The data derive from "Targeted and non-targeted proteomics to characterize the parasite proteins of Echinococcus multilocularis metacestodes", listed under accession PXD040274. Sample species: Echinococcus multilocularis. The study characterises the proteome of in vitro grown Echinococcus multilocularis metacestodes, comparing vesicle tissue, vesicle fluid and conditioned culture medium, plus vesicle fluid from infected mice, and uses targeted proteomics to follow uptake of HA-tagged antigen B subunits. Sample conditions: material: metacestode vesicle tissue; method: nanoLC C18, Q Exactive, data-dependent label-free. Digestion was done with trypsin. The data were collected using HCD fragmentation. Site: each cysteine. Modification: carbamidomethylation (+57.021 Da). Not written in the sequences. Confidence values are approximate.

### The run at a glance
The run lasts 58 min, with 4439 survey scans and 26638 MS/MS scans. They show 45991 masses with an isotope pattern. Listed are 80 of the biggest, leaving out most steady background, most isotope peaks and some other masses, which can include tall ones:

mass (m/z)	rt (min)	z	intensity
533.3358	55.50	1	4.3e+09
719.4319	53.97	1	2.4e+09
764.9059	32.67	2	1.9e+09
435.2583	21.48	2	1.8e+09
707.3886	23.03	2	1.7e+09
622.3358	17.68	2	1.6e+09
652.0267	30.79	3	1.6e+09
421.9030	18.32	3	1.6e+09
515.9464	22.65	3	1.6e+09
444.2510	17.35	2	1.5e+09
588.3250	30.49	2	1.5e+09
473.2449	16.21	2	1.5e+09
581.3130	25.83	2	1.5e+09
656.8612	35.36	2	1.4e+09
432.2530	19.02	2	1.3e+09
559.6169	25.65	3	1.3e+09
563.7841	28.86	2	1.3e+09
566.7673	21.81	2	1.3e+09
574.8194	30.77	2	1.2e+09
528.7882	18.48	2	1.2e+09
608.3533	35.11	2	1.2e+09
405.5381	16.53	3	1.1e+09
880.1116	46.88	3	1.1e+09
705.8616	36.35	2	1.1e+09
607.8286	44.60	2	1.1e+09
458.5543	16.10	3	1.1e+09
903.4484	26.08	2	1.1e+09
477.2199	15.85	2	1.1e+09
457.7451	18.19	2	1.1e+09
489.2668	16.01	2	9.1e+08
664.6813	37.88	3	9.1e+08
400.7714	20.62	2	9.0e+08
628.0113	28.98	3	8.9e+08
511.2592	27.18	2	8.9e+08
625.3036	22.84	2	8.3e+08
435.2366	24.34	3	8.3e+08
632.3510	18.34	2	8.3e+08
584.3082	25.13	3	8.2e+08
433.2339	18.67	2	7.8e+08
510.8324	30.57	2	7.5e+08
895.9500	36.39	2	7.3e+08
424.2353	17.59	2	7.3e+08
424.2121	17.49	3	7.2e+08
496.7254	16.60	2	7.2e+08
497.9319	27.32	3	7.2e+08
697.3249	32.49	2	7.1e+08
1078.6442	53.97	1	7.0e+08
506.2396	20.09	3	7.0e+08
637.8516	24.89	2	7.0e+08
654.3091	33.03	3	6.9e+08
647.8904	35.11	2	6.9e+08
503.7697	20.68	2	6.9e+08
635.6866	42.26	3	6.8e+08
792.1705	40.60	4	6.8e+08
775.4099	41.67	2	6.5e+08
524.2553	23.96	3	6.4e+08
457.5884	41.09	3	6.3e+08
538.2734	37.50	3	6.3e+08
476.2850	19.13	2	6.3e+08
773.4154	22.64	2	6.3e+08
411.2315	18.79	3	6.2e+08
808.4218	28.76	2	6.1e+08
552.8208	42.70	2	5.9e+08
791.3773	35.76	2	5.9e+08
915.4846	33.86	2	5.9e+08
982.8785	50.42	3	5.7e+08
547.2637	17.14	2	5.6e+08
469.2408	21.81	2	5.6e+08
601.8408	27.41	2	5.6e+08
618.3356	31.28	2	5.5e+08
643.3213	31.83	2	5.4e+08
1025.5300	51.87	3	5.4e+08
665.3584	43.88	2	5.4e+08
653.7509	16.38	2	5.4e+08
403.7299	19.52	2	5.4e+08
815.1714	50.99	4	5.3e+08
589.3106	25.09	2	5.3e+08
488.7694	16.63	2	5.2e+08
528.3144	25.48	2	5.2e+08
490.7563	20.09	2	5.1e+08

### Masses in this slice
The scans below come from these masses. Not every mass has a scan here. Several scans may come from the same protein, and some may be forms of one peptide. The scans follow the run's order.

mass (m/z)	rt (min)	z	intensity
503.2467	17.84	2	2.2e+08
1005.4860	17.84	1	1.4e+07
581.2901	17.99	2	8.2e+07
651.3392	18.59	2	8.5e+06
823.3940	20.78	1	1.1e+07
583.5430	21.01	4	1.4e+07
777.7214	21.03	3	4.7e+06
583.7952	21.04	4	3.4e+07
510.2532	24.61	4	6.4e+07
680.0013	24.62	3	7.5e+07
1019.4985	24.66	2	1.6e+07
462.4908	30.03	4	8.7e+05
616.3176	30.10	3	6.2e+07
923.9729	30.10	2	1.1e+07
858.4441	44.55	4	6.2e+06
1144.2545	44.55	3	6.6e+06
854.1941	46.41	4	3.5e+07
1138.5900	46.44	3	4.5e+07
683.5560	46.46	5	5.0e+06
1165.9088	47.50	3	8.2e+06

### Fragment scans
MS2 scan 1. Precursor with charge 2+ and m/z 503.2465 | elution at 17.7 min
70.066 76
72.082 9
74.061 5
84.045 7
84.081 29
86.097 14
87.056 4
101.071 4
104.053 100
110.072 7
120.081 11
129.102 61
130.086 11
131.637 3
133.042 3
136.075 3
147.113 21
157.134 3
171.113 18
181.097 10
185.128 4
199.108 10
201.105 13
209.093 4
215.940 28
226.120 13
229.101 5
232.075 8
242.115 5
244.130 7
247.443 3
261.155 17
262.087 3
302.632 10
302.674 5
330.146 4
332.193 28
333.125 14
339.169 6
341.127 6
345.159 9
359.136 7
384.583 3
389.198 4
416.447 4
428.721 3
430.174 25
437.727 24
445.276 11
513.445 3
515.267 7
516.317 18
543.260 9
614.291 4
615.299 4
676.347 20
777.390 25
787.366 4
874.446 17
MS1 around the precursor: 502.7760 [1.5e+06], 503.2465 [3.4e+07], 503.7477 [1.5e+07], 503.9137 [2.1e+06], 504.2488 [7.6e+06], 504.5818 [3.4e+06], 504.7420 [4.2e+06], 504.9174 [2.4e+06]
Peaks accounted for: P immonium = 70.066; T immonium = 74.061; K-17 immonium = 84.081; L/I immonium = 86.097; N immonium = 87.056; M immonium = 104.053; y1-18 = 129.102; y1-17 = 130.086; C(cam) immonium = 133.042; y1 = 147.113; AI-28 internal = 157.134; PT-28 internal = 171.113; PT-18 internal = 181.097; AI internal = 185.128; PT internal = 199.108; a2 = 201.105; b2 = 229.101; CA internal = 232.075; y2-17 = 244.130; y2 = 261.155; TC internal = 262.087; b3 = 330.146; y3 = 332.193; TCA internal = 333.125; PTC-18 internal = 341.127; CAI internal = 345.159; PTC internal = 359.136; y7^2+ = 389.198; y8-18^2+ = 428.721; PTCA internal = 430.174; y8^2+ = 437.727; y4 = 445.276; y5 = 516.317; PTCAI internal = 543.260; y6 = 676.347; y7 = 777.390; y8 = 874.446
Best candidate: MPTCAIANK (confidence 99%)
Source protein: Acetyl coenzyme A hydrolase transferase (EmuJ_001087900, A0A068YM40)

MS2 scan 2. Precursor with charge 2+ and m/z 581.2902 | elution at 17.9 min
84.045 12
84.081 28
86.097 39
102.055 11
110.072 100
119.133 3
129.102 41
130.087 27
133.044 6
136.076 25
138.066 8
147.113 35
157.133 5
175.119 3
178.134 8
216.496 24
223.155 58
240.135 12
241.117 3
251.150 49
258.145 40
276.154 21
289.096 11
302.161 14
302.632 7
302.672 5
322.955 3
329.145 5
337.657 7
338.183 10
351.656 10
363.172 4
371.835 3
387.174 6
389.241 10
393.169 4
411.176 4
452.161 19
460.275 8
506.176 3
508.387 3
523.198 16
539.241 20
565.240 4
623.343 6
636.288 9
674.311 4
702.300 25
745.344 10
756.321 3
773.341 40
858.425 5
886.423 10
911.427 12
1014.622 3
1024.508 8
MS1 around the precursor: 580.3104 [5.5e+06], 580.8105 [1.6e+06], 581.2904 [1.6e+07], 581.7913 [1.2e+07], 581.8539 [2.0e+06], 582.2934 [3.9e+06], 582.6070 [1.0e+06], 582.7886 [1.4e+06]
Peaks accounted for: E-18 immonium = 84.045; K-17 immonium = 84.081; L/I immonium = 86.097; E immonium = 102.055; H immonium = 110.072; y1-18 = 129.102; y1-17 = 130.087; C(cam) immonium = 133.044; Y immonium = 136.076; y1 = 147.113; a2 = 223.155; b2 = 251.150; y2-18 = 258.145; y2 = 276.154; CQ internal = 289.096; b5^2+ = 351.656; b6^2+ = 387.174; y3 = 389.241; b3-18 = 393.169; b3 = 411.176; CQY internal = 452.161; y4 = 460.275; CQYA internal = 523.198; b4 = 539.241; LCQY internal = 565.240; y5 = 623.343; a5 = 674.311; b5 = 702.300; a6 = 745.344; b6-17 = 756.321; b6 = 773.341; a7 = 858.425; b7 = 886.423; y7 = 911.427; y8 = 1024.508
Best candidate: HLCQYAIEK (confidence 99%)
Source protein: Acetyl coenzyme A hydrolase transferase (EmuJ_001087900, A0A068YM40)

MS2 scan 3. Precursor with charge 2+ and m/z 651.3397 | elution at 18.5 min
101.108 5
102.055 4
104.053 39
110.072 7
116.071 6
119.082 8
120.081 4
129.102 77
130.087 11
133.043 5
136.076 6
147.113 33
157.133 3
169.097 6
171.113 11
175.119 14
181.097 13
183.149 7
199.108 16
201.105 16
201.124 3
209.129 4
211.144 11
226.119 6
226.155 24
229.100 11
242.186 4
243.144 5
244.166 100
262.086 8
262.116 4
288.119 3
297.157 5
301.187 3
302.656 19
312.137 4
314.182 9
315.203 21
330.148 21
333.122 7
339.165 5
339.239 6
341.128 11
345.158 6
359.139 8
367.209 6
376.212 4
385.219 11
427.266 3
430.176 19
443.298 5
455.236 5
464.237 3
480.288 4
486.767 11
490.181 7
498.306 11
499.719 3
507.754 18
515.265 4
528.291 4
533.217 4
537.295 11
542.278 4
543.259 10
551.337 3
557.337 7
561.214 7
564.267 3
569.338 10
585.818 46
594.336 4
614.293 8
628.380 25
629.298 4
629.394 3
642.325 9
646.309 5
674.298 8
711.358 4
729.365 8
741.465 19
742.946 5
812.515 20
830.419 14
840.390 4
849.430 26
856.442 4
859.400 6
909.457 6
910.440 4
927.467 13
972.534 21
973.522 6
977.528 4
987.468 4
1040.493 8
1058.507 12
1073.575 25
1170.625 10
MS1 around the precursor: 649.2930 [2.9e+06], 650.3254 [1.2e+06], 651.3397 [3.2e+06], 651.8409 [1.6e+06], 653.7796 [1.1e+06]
Against scan 1, the neutral mass is about 296.19 Da heavier. Shared peaks include scan 1's b2, b3 and y1. Moved by the same mass: scan 1's y2 to 557.337 (y5 here), y3 to 628.380 (y6 here), y4 to 741.465 (y7 here), y5 to 812.515 (y8 here), y6 to 972.534 (y9 here).
Peaks accounted for: K immonium = 101.108; M immonium = 104.053; y1-18 = 129.102; y1-17 = 130.087; C(cam) immonium = 133.043; y1 = 147.113; AP internal = 169.097; PT-28 internal = 171.113; PT-18 internal = 181.097; PT internal = 199.108; a2 = 201.105; y2-18 = 226.155; b2 = 229.100; NK internal = 243.144; y2 = 244.166; TC internal = 262.086; b3-18 = 312.137; ANK internal = 314.182; y3 = 315.203; b3 = 330.148; TCA internal = 333.122; PTC-18 internal = 341.128; CAI internal = 345.158; PTC internal = 359.139; ANKA internal = 385.219; IANK internal = 427.266; PTCA internal = 430.176; y4 = 443.298; y9^2+ = 486.767; b4 = 490.181; y10-18^2+ = 528.291; a5 = 533.217; y10^2+ = 537.295; PTCAI internal = 543.259; y5 = 557.337; b5 = 561.214; y11^2+ = 585.818; PTCAIA internal = 614.293; y6 = 628.380; prec-18^2+ = 642.325; a6 = 646.309; b6 = 674.298; y7 = 741.465; y8 = 812.515; y9 = 972.534; b9 = 987.468; b10-18 = 1040.493; b10 = 1058.507; y10 = 1073.575; y11 = 1170.625
Best candidate: MPTCAIANKAPK (confidence 99%)
Source protein: Acetyl coenzyme A hydrolase transferase (EmuJ_001087900, A0A068YM40)

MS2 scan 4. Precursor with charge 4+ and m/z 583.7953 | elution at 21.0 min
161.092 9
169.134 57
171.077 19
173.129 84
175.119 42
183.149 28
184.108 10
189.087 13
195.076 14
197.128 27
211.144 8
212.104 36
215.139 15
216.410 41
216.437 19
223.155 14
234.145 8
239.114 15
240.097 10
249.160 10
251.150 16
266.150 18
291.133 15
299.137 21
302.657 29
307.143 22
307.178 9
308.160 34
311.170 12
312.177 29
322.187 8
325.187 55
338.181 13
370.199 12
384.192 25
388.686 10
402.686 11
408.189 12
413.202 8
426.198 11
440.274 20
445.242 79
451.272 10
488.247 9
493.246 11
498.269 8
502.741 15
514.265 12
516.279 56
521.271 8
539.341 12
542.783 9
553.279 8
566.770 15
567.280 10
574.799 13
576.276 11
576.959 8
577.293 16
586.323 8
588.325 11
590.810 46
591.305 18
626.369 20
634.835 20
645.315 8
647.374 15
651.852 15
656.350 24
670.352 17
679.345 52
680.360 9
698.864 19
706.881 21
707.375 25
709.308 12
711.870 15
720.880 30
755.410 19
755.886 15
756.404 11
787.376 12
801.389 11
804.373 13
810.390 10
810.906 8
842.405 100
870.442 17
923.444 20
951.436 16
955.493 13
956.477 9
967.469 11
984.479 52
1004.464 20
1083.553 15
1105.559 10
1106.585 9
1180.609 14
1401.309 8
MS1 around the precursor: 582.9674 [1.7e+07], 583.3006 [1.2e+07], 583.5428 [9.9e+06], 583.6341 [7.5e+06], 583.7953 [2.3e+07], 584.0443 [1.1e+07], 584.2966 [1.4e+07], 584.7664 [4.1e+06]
Peaks accounted for: a2 = 173.129; y1 = 175.119; PVN internal = 311.170; y2 = 312.177; b3 = 338.181; PVND internal = 426.198; y3 = 440.274; b4 = 451.272; b9^2+ = 502.741; y4 = 539.341; b10-18^2+ = 567.280; b10^2+ = 576.276; b5 = 588.325; y10^2+ = 590.810; y5 = 626.369; y6 = 755.410; y7 = 870.442; y8-17 = 967.469; y8 = 984.479; b9 = 1004.464; y9 = 1083.553; y10 = 1180.609
Best candidate: TVHIHTEGEFPVNDESVKHR with an M+1 precursor (confidence 99%)
Source protein: Acetyl coenzyme A hydrolase transferase (EmuJ_001087900, A0A068YM40)

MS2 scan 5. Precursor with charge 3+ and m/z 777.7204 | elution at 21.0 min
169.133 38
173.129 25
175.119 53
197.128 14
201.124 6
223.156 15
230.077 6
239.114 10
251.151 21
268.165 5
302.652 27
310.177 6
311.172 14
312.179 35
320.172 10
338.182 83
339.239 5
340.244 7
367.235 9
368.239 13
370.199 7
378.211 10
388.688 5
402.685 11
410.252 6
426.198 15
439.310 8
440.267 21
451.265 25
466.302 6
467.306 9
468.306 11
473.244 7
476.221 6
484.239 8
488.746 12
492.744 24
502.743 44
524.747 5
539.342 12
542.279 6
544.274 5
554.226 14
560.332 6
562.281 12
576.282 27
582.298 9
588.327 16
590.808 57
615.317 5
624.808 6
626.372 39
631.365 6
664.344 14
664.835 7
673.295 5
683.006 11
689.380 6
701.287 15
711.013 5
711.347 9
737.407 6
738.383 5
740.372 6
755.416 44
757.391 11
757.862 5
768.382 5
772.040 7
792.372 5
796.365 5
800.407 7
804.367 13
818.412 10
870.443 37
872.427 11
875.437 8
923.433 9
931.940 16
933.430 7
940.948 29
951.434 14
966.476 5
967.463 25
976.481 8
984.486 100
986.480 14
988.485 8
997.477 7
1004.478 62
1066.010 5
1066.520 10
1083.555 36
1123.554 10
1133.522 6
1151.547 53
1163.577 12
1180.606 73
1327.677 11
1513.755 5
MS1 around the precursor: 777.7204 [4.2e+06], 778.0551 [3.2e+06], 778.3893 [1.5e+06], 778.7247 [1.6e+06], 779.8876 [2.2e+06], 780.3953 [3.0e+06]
Peaks accounted for: PV-28 internal = 169.133; a2 = 173.129; y1 = 175.119; PV internal = 197.128; b2 = 201.124; HI-28 internal = 223.156; ND internal = 230.077; HT internal = 239.114; HI internal = 251.151; PVN internal = 311.172; y2 = 312.179; b3-18 = 320.172; b3 = 338.182; y6^2+ = 378.211; PVND internal = 426.198; b4 = 451.265; y8-17^2+ = 484.239; y8^2+ = 492.744; b9^2+ = 502.743; y4 = 539.342; y9^2+ = 542.279; a5 = 560.332; b10^2+ = 576.282; y10-17^2+ = 582.298; b5 = 588.327; y10^2+ = 590.808; b11^2+ = 624.808; y5 = 626.372; y11^2+ = 664.344; b6 = 689.380; y18^3+ = 711.013; y18^3+ M+1 = 711.347; y6-18 = 737.407; y6-17 = 738.383; y6 = 755.416; prec-17^3+ = 772.040; b7-18 = 800.407; b7 = 818.412; y7 = 870.443; y15^2+ = 872.427; b8 = 875.437; y16-18^2+ = 931.940; y16^2+ = 940.948; y8-18 = 966.476; y8-17 = 967.463; a9 = 976.481; y8 = 984.486; b9-18 = 986.480; y17-18^2+ = 988.485; b9 = 1004.478; y18^2+ = 1066.010; y9-17 = 1066.520; y9 = 1083.555; a10 = 1123.554; b10 = 1151.547; y10-17 = 1163.577; y10 = 1180.606; y11 = 1327.677; y13 = 1513.755
Best candidate: TVHIHTEGEFPVNDESVKHR (confidence 99%)
Source protein: Acetyl coenzyme A hydrolase transferase (EmuJ_001087900, A0A068YM40)

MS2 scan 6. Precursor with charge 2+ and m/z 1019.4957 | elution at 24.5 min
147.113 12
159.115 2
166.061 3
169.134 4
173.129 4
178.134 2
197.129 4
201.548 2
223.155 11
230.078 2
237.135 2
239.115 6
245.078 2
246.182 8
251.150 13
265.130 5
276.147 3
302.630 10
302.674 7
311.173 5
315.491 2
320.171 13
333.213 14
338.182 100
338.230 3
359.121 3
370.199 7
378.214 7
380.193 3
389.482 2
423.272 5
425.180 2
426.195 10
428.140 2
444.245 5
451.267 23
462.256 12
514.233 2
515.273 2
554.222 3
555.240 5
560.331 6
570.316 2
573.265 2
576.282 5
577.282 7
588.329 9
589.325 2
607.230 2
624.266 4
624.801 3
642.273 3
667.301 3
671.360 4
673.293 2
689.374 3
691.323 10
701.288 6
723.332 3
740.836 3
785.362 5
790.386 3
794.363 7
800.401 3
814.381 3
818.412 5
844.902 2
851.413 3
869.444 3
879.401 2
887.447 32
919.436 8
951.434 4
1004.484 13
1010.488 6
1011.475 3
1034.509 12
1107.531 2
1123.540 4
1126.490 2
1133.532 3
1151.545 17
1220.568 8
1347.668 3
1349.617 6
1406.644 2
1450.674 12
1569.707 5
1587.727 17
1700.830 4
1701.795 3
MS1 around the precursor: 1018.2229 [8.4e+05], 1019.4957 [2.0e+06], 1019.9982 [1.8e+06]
Relative to scan 5, this peptide measures about 293.16 Da lighter. Recurring here: scan 5's b4, b5, b6, b7, b9, b10, b10^2+ and b11^2+. Moved by the same mass: scan 5's y4 to 246.182 (y2 here), y5 to 333.213 (y3 here), y6 to 462.256 (y4 here), y7 to 577.282 (y5 here), y8 to 691.323 (y6 here).
Peaks accounted for: y1 = 147.113; PV-28 internal = 169.134; a2 = 173.129; PV internal = 197.129; HI-28 internal = 223.155; ND internal = 230.078; VH internal = 237.135; HT internal = 239.115; DE internal = 245.078; y2 = 246.182; HI internal = 251.150; PVN internal = 311.173; b3-18 = 320.171; y3 = 333.213; b3 = 338.182; NDE internal = 359.121; a4 = 423.272; HTEG internal = 425.180; PVND internal = 426.195; y4-18 = 444.245; b4 = 451.267; y4 = 462.256; PVNDE internal = 555.240; a5 = 560.331; b5-18 = 570.316; b10^2+ = 576.282; y5 = 577.282; b5 = 588.329; b11^2+ = 624.801; PVNDES internal = 642.273; b6-18 = 671.360; b6 = 689.374; y6 = 691.323; y14-18^2+ = 785.362; y7 = 790.386; y14^2+ = 794.363; b7-18 = 800.401; b7 = 818.412; y8-18 = 869.444; y8 = 887.447; y16^2+ = 919.436; b9 = 1004.484; prec-18^2+ = 1010.488; y9 = 1034.509; b10-18 = 1133.532; b10 = 1151.545; y11 = 1220.568; b12 = 1347.668; y12 = 1349.617; y13 = 1450.674; y14-18 = 1569.707; y14 = 1587.727; y15 = 1700.830
Best candidate: TVHIHTEGEFPVNDESVK (confidence 99%)
Source protein: Acetyl coenzyme A hydrolase transferase (EmuJ_001087900, A0A068YM40)

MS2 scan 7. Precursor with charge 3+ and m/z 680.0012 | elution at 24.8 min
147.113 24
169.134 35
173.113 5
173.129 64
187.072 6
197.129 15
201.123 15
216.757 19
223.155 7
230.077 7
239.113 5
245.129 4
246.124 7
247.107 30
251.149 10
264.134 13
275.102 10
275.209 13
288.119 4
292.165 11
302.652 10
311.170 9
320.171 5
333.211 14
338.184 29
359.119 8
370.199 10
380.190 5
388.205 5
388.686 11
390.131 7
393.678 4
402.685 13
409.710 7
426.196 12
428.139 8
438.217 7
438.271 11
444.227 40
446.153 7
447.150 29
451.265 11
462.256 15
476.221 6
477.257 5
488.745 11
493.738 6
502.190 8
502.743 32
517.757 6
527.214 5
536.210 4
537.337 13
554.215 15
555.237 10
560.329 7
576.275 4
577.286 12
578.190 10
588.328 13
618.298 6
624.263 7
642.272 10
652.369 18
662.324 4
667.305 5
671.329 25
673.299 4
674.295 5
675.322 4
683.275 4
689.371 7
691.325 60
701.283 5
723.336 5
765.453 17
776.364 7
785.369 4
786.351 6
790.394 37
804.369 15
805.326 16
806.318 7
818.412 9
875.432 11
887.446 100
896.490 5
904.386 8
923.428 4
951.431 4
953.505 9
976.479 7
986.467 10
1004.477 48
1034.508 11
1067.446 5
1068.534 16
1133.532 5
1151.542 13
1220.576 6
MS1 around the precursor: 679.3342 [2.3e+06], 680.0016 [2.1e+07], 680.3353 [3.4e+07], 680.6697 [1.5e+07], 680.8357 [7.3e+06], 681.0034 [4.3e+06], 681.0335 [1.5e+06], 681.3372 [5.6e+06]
The same neutral mass as scan 6, at another charge and at about the same time. Recurring here: that scan's y3, y4, y5, y6, y7, y8, y9 and y11.
Peaks accounted for: y1 = 147.113; PV-28 internal = 169.134; a2 = 173.129; EG internal = 187.072; PV internal = 197.129; b2 = 201.123; HI-28 internal = 223.155; ND internal = 230.077; HT internal = 239.113; FP internal = 245.129; HI internal = 251.149; TEG internal = 288.119; PVN internal = 311.170; b3-18 = 320.171; y3 = 333.211; b3 = 338.184; NDE internal = 359.119; b7^2+ = 409.710; PVND internal = 426.196; b8^2+ = 438.217; y8^2+ = 444.227; NDES internal = 446.153; b4 = 451.265; y4 = 462.256; b9-18^2+ = 493.738; b9^2+ = 502.743; y9^2+ = 517.757; PVNDE internal = 555.237; a5 = 560.329; b10^2+ = 576.275; y5 = 577.286; b5 = 588.328; PVNDES internal = 642.272; y6-17 = 674.295; y12^2+ = 675.322; b6 = 689.371; y6 = 691.325; y14-18^2+ = 785.369; y7 = 790.394; b7 = 818.412; b8 = 875.432; y8 = 887.446; a9 = 976.479; b9-18 = 986.467; b9 = 1004.477; y9 = 1034.508; b10-18 = 1133.532; b10 = 1151.542; y11 = 1220.576
Best candidate: TVHIHTEGEFPVNDESVK (confidence 99%)
Source protein: Acetyl coenzyme A hydrolase transferase (EmuJ_001087900, A0A068YM40)
Further peaks fit a co-eluting peptide: QYDGMIDVYKK (2+, m/z 680.34): y2 = 275.209; y3 = 438.271; y4 = 537.337; y5 = 652.369; y6 = 765.453; y7 = 896.490; y8 = 953.505; y9 = 1068.534

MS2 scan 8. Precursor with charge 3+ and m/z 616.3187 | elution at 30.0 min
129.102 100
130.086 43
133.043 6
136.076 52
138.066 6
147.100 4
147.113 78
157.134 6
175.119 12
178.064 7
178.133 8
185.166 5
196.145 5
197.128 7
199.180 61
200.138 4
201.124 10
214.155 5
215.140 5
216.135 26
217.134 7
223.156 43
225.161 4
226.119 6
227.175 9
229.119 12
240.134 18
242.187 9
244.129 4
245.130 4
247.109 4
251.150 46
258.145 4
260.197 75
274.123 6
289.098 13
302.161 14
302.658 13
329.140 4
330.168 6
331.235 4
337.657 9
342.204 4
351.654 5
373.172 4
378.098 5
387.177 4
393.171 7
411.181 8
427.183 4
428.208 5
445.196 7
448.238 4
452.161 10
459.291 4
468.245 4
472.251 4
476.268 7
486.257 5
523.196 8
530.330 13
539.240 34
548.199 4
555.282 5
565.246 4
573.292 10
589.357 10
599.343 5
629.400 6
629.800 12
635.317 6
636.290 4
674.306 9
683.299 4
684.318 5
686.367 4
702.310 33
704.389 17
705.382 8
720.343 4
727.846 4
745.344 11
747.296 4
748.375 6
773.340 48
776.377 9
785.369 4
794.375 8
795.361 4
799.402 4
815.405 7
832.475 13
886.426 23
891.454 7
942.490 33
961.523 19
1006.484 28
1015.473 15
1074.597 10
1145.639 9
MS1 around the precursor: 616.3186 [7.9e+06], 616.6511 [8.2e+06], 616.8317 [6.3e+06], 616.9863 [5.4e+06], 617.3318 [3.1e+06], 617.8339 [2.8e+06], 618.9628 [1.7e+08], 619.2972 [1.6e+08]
Compared with scan 2, this peptide measures about 685.37 Da heavier. The peaks in common include scan 2's b3, b4, b5, b5^2+, b6, b6^2+, b7 and y1. Shifted by that mass: that scan's y2 to 961.523 (y8 here), y3 to 1074.597 (y9 here), y4 to 1145.639 (y10 here).
Peaks accounted for: y1-18 = 129.102; y1-17 = 130.086; C(cam) immonium = 133.043; Y immonium = 136.076; y1 = 147.113; LT-18 internal = 197.128; DL-28 internal = 201.124; LT internal = 215.140; KD-28 internal = 216.135; a2 = 223.156; DL internal = 229.119; EK-18 internal = 240.134; y2-18 = 242.187; KD internal = 244.129; b2 = 251.150; EK internal = 258.145; y2 = 260.197; LC internal = 274.123; CQ internal = 289.098; DLT internal = 330.168; b5^2+ = 351.654; EKD internal = 373.172; b6^2+ = 387.177; b3-18 = 393.171; b3 = 411.181; DLTD internal = 445.196; CQY internal = 452.161; y8-18^2+ = 472.251; y4 = 476.268; IEKD internal = 486.257; CQYA internal = 523.196; b4 = 539.240; LCQY internal = 565.246; y5 = 589.357; b10^2+ = 629.800; a5 = 674.306; y6-18 = 686.367; b5 = 702.310; y6 = 704.389; b12-18^2+ = 727.846; a6 = 745.344; b6 = 773.340; b13-18^2+ = 785.369; b13^2+ = 794.375; y7 = 832.475; b7 = 886.426; y8 = 961.523; b8 = 1015.473; y9 = 1074.597; y10 = 1145.639
Best candidate: HLCQYAIEKDLTDIK (confidence 99%)
Source protein: Acetyl coenzyme A hydrolase transferase (EmuJ_001087900, A0A068YM40)
Further peaks fit a co-eluting peptide: LIDDM[Oxidation]VAQALK (2+, m/z 616.83): b2 = 227.175; y3 = 331.235; b3 = 342.204; y4 = 459.291; y5 = 530.330; y6 = 629.400; y9 = 1006.484

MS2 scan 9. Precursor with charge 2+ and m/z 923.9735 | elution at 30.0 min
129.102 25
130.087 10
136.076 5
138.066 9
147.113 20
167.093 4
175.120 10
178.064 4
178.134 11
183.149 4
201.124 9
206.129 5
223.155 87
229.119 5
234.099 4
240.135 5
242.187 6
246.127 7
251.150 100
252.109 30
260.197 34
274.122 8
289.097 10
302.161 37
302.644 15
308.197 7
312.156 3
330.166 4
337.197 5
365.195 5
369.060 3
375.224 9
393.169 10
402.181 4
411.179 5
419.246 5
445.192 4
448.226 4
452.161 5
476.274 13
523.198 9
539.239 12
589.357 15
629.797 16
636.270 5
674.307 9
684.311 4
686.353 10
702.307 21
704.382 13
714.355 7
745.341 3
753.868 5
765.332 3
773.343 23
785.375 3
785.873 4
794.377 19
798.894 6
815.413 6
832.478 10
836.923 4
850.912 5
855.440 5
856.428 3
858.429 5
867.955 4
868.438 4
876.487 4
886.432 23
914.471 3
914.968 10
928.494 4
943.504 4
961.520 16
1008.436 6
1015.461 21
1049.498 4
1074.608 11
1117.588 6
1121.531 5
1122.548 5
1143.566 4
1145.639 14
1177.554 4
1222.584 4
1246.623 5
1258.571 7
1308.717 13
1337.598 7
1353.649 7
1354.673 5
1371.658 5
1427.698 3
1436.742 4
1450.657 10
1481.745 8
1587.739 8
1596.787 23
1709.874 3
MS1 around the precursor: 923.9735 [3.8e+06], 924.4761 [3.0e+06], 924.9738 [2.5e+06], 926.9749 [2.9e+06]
Same neutral mass as scan 8, at another charge and at about the same time. The peaks in common include scan 8's y2, y4, y5, y6, y7, y8, y9 and y10.
Peaks accounted for: y1-18 = 129.102; y1-17 = 130.087; Y immonium = 136.076; y1 = 147.113; DL-28 internal = 201.124; a2 = 223.155; DL internal = 229.119; y2-18 = 242.187; LC-28 internal = 246.127; b2 = 251.150; y2 = 260.197; LC internal = 274.122; CQ internal = 289.097; DLT-18 internal = 312.156; DLT internal = 330.166; y3 = 375.224; b3-18 = 393.169; LCQ internal = 402.181; b3 = 411.179; DLTD internal = 445.192; CQY internal = 452.161; y4 = 476.274; CQYA internal = 523.198; b4 = 539.239; y5 = 589.357; b10^2+ = 629.797; a5 = 674.307; b11^2+ = 686.353; b5 = 702.307; y6 = 704.382; a6 = 745.341; b6 = 773.343; b13-18^2+ = 785.375; b13-17^2+ = 785.873; b13^2+ = 794.377; y13^2+ = 798.894; y7 = 832.478; b14^2+ = 850.912; y14^2+ = 855.440; a7 = 858.429; b7 = 886.432; prec-18^2+ = 914.968; y8-18 = 943.504; y8 = 961.520; b8 = 1015.461; y9 = 1074.608; b9 = 1143.566; y10 = 1145.639; b10 = 1258.571; y11 = 1308.717; b11-18 = 1353.649; b11-17 = 1354.673; b11 = 1371.658; y12 = 1436.742; b13 = 1587.739; y13 = 1596.787; y14 = 1709.874
Best candidate: HLCQYAIEKDLTDIK (confidence 99%)
Source protein: Acetyl coenzyme A hydrolase transferase (EmuJ_001087900, A0A068YM40)

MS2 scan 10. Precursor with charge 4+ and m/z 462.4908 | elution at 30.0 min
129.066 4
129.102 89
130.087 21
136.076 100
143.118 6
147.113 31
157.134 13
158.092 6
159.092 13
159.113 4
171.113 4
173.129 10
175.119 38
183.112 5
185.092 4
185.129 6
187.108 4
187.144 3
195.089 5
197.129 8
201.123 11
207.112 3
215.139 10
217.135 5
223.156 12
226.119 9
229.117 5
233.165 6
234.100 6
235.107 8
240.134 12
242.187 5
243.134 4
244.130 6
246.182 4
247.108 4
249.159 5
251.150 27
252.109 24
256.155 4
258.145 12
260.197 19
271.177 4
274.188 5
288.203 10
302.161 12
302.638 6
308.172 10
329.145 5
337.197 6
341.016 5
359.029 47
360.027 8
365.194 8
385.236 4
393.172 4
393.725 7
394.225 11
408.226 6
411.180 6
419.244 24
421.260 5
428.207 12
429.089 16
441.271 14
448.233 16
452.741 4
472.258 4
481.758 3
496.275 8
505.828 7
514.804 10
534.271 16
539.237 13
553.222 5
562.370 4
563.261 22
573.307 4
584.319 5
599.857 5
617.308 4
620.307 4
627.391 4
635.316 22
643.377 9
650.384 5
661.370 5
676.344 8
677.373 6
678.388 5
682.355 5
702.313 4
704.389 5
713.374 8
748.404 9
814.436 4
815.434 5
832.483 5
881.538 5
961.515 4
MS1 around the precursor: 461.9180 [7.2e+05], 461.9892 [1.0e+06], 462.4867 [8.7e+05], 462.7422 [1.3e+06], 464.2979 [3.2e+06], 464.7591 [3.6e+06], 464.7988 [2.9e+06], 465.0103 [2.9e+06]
Same neutral mass as scan 8, in a different charge state and at about the same time. Recurring here: that scan's b3, b4, b5, y1, y2, y6, y7 and y8.
Peaks accounted for: y1-18 = 129.102; y1-17 = 130.087; Y immonium = 136.076; y1 = 147.113; a2 = 223.156; y2-18 = 242.187; b2 = 251.150; y2 = 260.197; b3-18 = 393.172; y7-17^2+ = 408.226; b3 = 411.180; y8-18^2+ = 472.258; b4 = 539.237; b5 = 702.313; y6 = 704.389; y7 = 832.483; y8 = 961.515
Best candidate: HLCQYAIEKDLTDIK (confidence 99%)
Source protein: Acetyl coenzyme A hydrolase transferase (EmuJ_001087900, A0A068YM40)

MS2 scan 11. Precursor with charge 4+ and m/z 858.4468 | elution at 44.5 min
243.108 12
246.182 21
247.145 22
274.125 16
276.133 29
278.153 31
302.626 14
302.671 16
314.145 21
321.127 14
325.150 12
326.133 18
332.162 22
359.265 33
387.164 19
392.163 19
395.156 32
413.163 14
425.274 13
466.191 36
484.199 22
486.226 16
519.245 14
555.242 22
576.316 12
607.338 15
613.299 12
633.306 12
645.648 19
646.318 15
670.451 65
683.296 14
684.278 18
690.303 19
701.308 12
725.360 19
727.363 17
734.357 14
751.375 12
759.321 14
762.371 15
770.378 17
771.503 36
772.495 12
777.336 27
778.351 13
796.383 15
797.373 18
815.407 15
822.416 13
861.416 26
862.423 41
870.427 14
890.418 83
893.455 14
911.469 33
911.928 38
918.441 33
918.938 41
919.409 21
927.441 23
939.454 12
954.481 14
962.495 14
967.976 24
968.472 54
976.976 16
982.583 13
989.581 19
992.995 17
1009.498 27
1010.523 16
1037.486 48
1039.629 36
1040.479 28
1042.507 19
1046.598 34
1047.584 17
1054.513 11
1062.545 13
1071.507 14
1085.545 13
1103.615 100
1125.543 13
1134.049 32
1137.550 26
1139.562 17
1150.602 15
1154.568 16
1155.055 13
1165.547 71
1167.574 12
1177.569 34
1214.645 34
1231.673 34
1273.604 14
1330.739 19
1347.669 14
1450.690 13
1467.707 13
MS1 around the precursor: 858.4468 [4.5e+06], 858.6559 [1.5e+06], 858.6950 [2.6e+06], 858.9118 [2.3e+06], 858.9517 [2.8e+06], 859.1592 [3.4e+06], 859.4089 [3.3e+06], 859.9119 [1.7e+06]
Peaks accounted for: QGG internal = 243.108; y2 = 246.182; QGGA internal = 314.145; b3-18 = 325.150; b3-17 = 326.133; y3 = 359.265; SGQN internal = 387.164; b4-17 = 413.163; PTIL internal = 425.274; b5-17 = 484.199; b6-17 = 555.242; y12-18^2+ = 607.338; y6 = 670.451; b7-18 = 683.296; b7-17 = 684.278; b7 = 701.308; b13-18^2+ = 725.360; b13^2+ = 734.357; y7 = 771.503; b8-18 = 796.383; b8-17 = 797.373; b16-18^2+ = 861.416; b16^2+ = 870.427; b17-18^2+ = 918.441; b17-17^2+ = 918.938; b17^2+ = 927.441; b18-18^2+ = 967.976; b18-17^2+ = 968.472; b18^2+ = 976.976; y9 = 989.581; y10 = 1046.598; b10-18 = 1071.507; y11 = 1103.615; b21-18^2+ = 1155.055; y12-17 = 1214.645; y12 = 1231.673; y13 = 1330.739; b13-17 = 1450.690; b13 = 1467.707
Best candidate: QVDSAAELFQHLQSGQNVFVQGGAM[Oxidation]TPTILVK with an M+1 precursor (confidence 90%)
Source protein: Acetyl coenzyme A hydrolase transferase (EmuJ_001087900, A0A068YM40)

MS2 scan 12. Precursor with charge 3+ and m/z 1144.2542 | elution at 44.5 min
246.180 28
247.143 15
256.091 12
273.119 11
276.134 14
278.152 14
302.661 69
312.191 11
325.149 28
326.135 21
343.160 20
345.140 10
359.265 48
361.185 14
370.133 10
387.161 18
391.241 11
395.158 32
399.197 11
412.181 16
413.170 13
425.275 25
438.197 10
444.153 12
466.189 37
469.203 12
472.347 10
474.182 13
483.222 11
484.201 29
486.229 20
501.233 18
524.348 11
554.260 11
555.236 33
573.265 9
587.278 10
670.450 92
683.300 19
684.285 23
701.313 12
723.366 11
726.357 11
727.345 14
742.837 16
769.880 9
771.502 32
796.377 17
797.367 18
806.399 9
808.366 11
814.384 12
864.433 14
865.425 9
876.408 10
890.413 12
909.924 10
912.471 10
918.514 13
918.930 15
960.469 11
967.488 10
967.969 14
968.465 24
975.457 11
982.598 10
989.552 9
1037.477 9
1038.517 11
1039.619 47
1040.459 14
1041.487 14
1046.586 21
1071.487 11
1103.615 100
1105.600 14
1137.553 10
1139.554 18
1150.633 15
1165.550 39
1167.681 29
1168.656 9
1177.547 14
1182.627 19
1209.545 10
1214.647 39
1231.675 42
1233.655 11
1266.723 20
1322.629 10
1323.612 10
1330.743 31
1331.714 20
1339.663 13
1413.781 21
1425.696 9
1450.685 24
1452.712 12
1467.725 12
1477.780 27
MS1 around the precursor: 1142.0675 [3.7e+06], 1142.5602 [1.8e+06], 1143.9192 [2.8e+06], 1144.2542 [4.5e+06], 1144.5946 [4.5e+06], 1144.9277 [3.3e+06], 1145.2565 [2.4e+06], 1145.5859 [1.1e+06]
Peaks accounted for: y2 = 246.180; VF internal = 247.143; QSG internal = 273.119; FQ internal = 276.134; PTI internal = 312.191; b3-18 = 325.149; b3-17 = 326.135; b3 = 343.160; DSAA internal = 345.140; y3 = 359.265; NVF internal = 361.185; SGQN internal = 387.161; GQNV internal = 399.197; b4-18 = 412.181; b4-17 = 413.170; PTIL internal = 425.275; y4 = 472.347; b5-18 = 483.222; b5-17 = 484.201; b5 = 501.233; PTILV internal = 524.348; b6-18 = 554.260; b6-17 = 555.236; y6 = 670.450; b7-18 = 683.300; b7-17 = 684.285; b7 = 701.313; y7 = 771.502; b8-18 = 796.377; b8-17 = 797.367; b15^2+ = 806.399; b8 = 814.384; b17-17^2+ = 918.930; b18-18^2+ = 967.969; b18-17^2+ = 968.465; y10-64 = 982.598; y9 = 989.552; y11-64 = 1039.619; b19-18^2+ = 1041.487; y10 = 1046.586; y11 = 1103.615; b11-17 = 1209.545; y12-17 = 1214.647; y12 = 1231.675; b12-17 = 1322.629; y13 = 1330.743; b12 = 1339.663; b13-17 = 1450.685; b13 = 1467.725; y14 = 1477.780
Best candidate: QVDSAAELFQHLQSGQNVFVQGGAM[Oxidation]TPTILVK with an M+1 precursor (confidence 85%); or QVDSAAELFQHLQSGQN[Deamidated]VFVQGGAM[Oxidation]TPTILVK (confidence 10%)
A deamidated peptide is hard to tell from a heavier isotope of the unmodified one.
Source protein: Acetyl coenzyme A hydrolase transferase (EmuJ_001087900, A0A068YM40)

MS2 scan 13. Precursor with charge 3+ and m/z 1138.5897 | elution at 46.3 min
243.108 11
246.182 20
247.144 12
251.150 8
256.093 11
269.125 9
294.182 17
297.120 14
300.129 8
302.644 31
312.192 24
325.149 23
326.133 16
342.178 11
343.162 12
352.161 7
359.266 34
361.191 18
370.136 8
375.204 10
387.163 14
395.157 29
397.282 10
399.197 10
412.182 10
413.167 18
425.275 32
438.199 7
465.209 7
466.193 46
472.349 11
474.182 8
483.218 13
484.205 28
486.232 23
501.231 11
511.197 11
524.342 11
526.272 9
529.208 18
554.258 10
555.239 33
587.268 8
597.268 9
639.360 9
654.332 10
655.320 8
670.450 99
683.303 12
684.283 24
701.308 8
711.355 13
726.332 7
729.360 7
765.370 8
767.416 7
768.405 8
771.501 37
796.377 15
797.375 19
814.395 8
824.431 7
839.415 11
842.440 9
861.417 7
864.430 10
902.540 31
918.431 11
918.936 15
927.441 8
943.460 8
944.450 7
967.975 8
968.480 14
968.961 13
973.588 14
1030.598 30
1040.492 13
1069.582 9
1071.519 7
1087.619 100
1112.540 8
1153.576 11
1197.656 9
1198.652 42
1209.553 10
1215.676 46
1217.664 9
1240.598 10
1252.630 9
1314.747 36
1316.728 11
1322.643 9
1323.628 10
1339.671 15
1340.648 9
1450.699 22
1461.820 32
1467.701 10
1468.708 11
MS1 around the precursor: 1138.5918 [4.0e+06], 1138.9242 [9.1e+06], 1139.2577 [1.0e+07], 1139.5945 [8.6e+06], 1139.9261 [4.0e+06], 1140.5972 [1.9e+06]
Peaks accounted for: QN internal = 243.108; y2 = 246.182; VF internal = 247.144; HL internal = 251.150; PTI-18 internal = 294.182; GQN internal = 300.129; PTI internal = 312.192; b3-18 = 325.149; b3-17 = 326.133; QNV internal = 342.178; b3 = 343.162; y3 = 359.266; NVF internal = 361.191; FVQ internal = 375.204; SGQN internal = 387.163; GQNV internal = 399.197; b4-18 = 412.182; b4-17 = 413.167; PTIL internal = 425.275; y4 = 472.349; b5-18 = 483.218; b5-17 = 484.205; b5 = 501.231; PTILV internal = 524.342; b6-18 = 554.258; b6-17 = 555.239; y6 = 670.450; b7-18 = 683.303; b7-17 = 684.283; b7 = 701.308; y7 = 771.501; b8-18 = 796.377; b8-17 = 797.375; b8 = 814.395; b16-18^2+ = 861.417; y8 = 902.540; b17-18^2+ = 918.431; b17-17^2+ = 918.936; b17^2+ = 927.441; b9-18 = 943.460; b18-18^2+ = 967.975; b18-18^2+ M+1 = 968.480; y10 = 1030.598; b10-18 = 1071.519; y11 = 1087.619; y12-17 = 1198.652; b11-17 = 1209.553; y12 = 1215.676; y13 = 1314.747; b12-17 = 1322.643; b12 = 1339.671; b13-17 = 1450.699; y14 = 1461.820
Best candidate: QVDSAAELFQHLQSGQNVFVQGGAMTPTILVK (confidence 99%)
Source protein: Acetyl coenzyme A hydrolase transferase (EmuJ_001087900, A0A068YM40)

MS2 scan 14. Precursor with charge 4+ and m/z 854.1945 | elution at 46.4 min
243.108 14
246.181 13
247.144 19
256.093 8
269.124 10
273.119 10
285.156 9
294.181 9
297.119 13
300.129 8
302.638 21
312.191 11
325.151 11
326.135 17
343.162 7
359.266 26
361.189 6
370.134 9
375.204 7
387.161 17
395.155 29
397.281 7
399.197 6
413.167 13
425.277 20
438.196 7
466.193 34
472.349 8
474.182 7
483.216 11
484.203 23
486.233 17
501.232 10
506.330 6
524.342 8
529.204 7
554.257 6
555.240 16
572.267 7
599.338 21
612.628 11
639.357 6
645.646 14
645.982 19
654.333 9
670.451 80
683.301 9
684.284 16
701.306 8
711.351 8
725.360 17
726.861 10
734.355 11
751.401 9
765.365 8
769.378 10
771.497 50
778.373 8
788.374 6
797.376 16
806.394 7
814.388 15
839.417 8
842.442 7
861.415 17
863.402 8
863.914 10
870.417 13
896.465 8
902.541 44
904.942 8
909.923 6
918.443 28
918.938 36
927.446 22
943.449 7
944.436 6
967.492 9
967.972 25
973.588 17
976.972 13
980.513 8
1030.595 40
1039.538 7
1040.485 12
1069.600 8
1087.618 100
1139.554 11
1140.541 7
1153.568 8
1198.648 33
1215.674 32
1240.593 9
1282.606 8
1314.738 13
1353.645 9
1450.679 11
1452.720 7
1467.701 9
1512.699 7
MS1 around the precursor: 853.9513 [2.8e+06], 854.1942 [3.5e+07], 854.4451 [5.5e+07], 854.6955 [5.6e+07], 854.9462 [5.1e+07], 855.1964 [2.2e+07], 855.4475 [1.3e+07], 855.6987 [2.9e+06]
The same neutral mass as scan 13, in a different charge state and at about the same time. Recurring here: that scan's y4, y6, y7, y8, y10, y11, y12 and y13.
Peaks accounted for: QN internal = 243.108; y2 = 246.181; VF internal = 247.144; QSG internal = 273.119; VQG internal = 285.156; PTI-18 internal = 294.181; GQN internal = 300.129; PTI internal = 312.191; b3-18 = 325.151; b3-17 = 326.135; b3 = 343.162; y3 = 359.266; NVF internal = 361.189; FVQ internal = 375.204; SGQN internal = 387.161; GQNV internal = 399.197; b4-17 = 413.167; PTIL internal = 425.277; y4 = 472.349; b5-18 = 483.216; b5-17 = 484.203; b5 = 501.232; PTILV internal = 524.342; b6-18 = 554.257; b6-17 = 555.240; b6 = 572.267; y12-18^2+ = 599.338; y6 = 670.451; b7-18 = 683.301; b7-17 = 684.284; b7 = 701.306; b13-18^2+ = 725.360; b13^2+ = 734.355; b14-17^2+ = 769.378; y7 = 771.497; b8-17 = 797.376; b15^2+ = 806.394; b8 = 814.388; b16-18^2+ = 861.415; b16^2+ = 870.417; y8 = 902.541; b17-18^2+ = 918.443; b17-17^2+ = 918.938; b17^2+ = 927.446; b9-18 = 943.449; b9-17 = 944.436; b18-18^2+ = 967.972; y9 = 973.588; b18^2+ = 976.972; y10 = 1030.595; y11-18 = 1069.600; y11 = 1087.618; y12-17 = 1198.648; y12 = 1215.674; y13 = 1314.738; b13-17 = 1450.679; b13 = 1467.701
Best candidate: QVDSAAELFQHLQSGQNVFVQGGAMTPTILVK (confidence 99%)
Source protein: Acetyl coenzyme A hydrolase transferase (EmuJ_001087900, A0A068YM40)

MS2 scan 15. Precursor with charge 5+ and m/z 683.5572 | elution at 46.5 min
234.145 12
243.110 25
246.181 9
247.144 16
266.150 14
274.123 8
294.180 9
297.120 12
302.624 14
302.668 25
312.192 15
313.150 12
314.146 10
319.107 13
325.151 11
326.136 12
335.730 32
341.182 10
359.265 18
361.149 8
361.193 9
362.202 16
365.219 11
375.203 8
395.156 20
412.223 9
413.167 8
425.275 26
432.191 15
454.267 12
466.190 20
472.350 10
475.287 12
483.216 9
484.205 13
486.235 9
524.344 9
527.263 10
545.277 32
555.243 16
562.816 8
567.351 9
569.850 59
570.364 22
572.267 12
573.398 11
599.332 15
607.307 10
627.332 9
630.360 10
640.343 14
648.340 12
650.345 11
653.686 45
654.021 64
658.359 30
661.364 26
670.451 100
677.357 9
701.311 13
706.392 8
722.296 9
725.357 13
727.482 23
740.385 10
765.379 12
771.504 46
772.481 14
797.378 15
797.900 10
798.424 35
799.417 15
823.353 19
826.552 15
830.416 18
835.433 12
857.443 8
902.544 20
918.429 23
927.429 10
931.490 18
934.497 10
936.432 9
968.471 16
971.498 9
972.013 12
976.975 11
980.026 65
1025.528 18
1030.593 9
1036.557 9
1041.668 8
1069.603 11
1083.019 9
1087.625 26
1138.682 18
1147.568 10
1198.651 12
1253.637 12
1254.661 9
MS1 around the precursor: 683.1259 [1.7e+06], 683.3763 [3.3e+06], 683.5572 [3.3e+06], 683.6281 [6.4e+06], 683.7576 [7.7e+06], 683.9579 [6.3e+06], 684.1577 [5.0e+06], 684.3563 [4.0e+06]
The same neutral mass as scan 14, in a different charge state and at about the same time. Shared peaks include scan 14's y2, y3, y4, y6, y7, y8, y10 and y11.
Peaks accounted for: QGG internal = 243.110; y2 = 246.181; PTI-18 internal = 294.180; PTI internal = 312.192; QGGA internal = 314.146; b3-18 = 325.151; b3-17 = 326.136; y6^2+ = 335.730; y3 = 359.265; FVQ internal = 375.203; b4-17 = 413.167; PTIL internal = 425.275; y4 = 472.350; b5-18 = 483.216; b5-17 = 484.205; PTILV internal = 524.344; b6-17 = 555.243; b6 = 572.267; y5 = 573.398; y12-18^2+ = 599.332; y6 = 670.451; b7 = 701.311; b13-18^2+ = 725.357; y7 = 771.504; b8-17 = 797.378; y8 = 902.544; b17-18^2+ = 918.429; b18-17^2+ = 968.471; b18^2+ = 976.975; y10 = 1030.593; y11-18 = 1069.603; y11 = 1087.625; y12-17 = 1198.651
Best candidate: QVDSAAELFQHLQSGQNVFVQGGAMTPTILVK (confidence 90%)
Source protein: Acetyl coenzyme A hydrolase transferase (EmuJ_001087900, A0A068YM40)
Further peaks fit a co-eluting peptide: ILASCIIPPAVNQVEVNIHWLNTK (4+, m/z 683.13): y3 = 362.202; y4 = 475.287; b5 = 545.277; b6 = 658.359; y5 = 661.364; y6 = 798.424

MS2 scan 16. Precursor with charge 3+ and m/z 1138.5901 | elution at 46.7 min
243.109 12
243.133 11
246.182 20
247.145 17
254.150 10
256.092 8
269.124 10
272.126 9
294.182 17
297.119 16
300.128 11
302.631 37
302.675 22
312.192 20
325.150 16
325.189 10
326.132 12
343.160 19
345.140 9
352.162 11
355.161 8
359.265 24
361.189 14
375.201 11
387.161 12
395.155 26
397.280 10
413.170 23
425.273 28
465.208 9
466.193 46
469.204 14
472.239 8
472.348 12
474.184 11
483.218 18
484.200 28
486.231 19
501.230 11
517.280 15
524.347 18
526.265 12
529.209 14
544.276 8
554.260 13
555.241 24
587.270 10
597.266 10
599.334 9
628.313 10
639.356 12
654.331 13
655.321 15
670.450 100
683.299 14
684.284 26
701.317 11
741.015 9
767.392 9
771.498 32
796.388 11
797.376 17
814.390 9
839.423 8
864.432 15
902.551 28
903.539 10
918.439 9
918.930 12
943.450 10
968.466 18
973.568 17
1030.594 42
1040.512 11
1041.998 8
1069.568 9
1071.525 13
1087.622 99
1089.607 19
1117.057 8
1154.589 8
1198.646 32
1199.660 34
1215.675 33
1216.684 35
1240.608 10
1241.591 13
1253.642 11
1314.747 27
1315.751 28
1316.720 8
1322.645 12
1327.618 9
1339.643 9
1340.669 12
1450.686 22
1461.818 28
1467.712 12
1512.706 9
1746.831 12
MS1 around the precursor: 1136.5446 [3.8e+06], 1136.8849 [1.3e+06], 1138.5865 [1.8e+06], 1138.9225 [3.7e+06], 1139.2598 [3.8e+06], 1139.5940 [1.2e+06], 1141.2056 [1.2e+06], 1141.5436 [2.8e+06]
The same neutral mass as scan 14, at another charge and at about the same time. Shared peaks include scan 14's y6, y7, y8, y9, y10, y11, y12 and y13.
Peaks accounted for: QN internal = 243.109; EL internal = 243.133; y2 = 246.182; VF internal = 247.145; AAE internal = 272.126; PTI-18 internal = 294.182; GQN internal = 300.128; PTI internal = 312.192; b3-18 = 325.150; b3-17 = 326.132; b3 = 343.160; DSAA internal = 345.140; y3 = 359.265; NVF internal = 361.189; FVQ internal = 375.201; SGQN internal = 387.161; b4-17 = 413.170; PTIL internal = 425.273; y4 = 472.348; b5-18 = 483.218; b5-17 = 484.200; b5 = 501.230; PTILV internal = 524.347; b6-18 = 554.260; b6-17 = 555.241; y12-18^2+ = 599.334; y6 = 670.450; b7-18 = 683.299; b7-17 = 684.284; b7 = 701.317; y7 = 771.498; b8-18 = 796.388; b8-17 = 797.376; b8 = 814.390; y8 = 902.551; b17-18^2+ = 918.439; b17-17^2+ = 918.930; b9-18 = 943.450; b18-17^2+ = 968.466; y9 = 973.568; y10 = 1030.594; b19-17^2+ = 1041.998; b10-18 = 1071.525; y11 = 1087.622; y12-17 = 1198.646; y12-17 M+1 = 1199.660; y12 = 1215.675; y12 M+1 = 1216.684; y13 = 1314.747; y13 M+1 = 1315.751; b12-17 = 1322.645; b13-17 = 1450.686; y14 = 1461.818; b13 = 1467.712
Best candidate: QVDSAAELFQHLQSGQNVFVQGGAMTPTILVK (confidence 99%)
Source protein: Acetyl coenzyme A hydrolase transferase (EmuJ_001087900, A0A068YM40)

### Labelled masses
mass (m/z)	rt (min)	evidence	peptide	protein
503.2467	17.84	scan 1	MPTCAIANK	Acetyl coenzyme A hydrolase transferase (A0A068YM40)
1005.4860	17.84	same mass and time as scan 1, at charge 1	MPTCAIANK	Acetyl coenzyme A hydrolase transferase (A0A068YM40)
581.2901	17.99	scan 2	HLCQYAIEK	Acetyl coenzyme A hydrolase transferase (A0A068YM40)
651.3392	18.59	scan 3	MPTCAIANKAPK	Acetyl coenzyme A hydrolase transferase (A0A068YM40)
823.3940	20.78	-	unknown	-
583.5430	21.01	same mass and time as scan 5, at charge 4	TVHIHTEGEFPVNDESVKHR	Acetyl coenzyme A hydrolase transferase (A0A068YM40)
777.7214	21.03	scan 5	TVHIHTEGEFPVNDESVKHR	Acetyl coenzyme A hydrolase transferase (A0A068YM40)
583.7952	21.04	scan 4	TVHIHTEGEFPVNDESVKHR with an M+1 precursor	Acetyl coenzyme A hydrolase transferase (A0A068YM40)
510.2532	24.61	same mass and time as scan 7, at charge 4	TVHIHTEGEFPVNDESVK	Acetyl coenzyme A hydrolase transferase (A0A068YM40)
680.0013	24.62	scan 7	TVHIHTEGEFPVNDESVK	Acetyl coenzyme A hydrolase transferase (A0A068YM40)
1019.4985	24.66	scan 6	TVHIHTEGEFPVNDESVK	Acetyl coenzyme A hydrolase transferase (A0A068YM40)
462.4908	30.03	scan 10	HLCQYAIEKDLTDIK	Acetyl coenzyme A hydrolase transferase (A0A068YM40)
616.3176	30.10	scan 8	HLCQYAIEKDLTDIK	Acetyl coenzyme A hydrolase transferase (A0A068YM40)
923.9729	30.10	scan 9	HLCQYAIEKDLTDIK	Acetyl coenzyme A hydrolase transferase (A0A068YM40)
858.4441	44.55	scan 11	QVDSAAELFQHLQSGQNVFVQGGAM[Oxidation]TPTILVK with an M+1 precursor	Acetyl coenzyme A hydrolase transferase (A0A068YM40)
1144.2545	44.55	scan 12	QVDSAAELFQHLQSGQNVFVQGGAM[Oxidation]TPTILVK with an M+1 precursor	Acetyl coenzyme A hydrolase transferase (A0A068YM40)
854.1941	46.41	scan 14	QVDSAAELFQHLQSGQNVFVQGGAMTPTILVK	Acetyl coenzyme A hydrolase transferase (A0A068YM40)
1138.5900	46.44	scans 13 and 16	QVDSAAELFQHLQSGQNVFVQGGAMTPTILVK	Acetyl coenzyme A hydrolase transferase (A0A068YM40)
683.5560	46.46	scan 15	QVDSAAELFQHLQSGQNVFVQGGAMTPTILVK	Acetyl coenzyme A hydrolase transferase (A0A068YM40)
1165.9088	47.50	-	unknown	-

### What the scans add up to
- Scans 1, 2, 3, 4, 5, 6, 7, 8, 9, 10, 11, 12, 13, 14, 15 and 16: 7 peptides of Acetyl coenzyme A hydrolase transferase (EmuJ_001087900, A0A068YM40). These scans cover residues 28-106 of its 506 residues.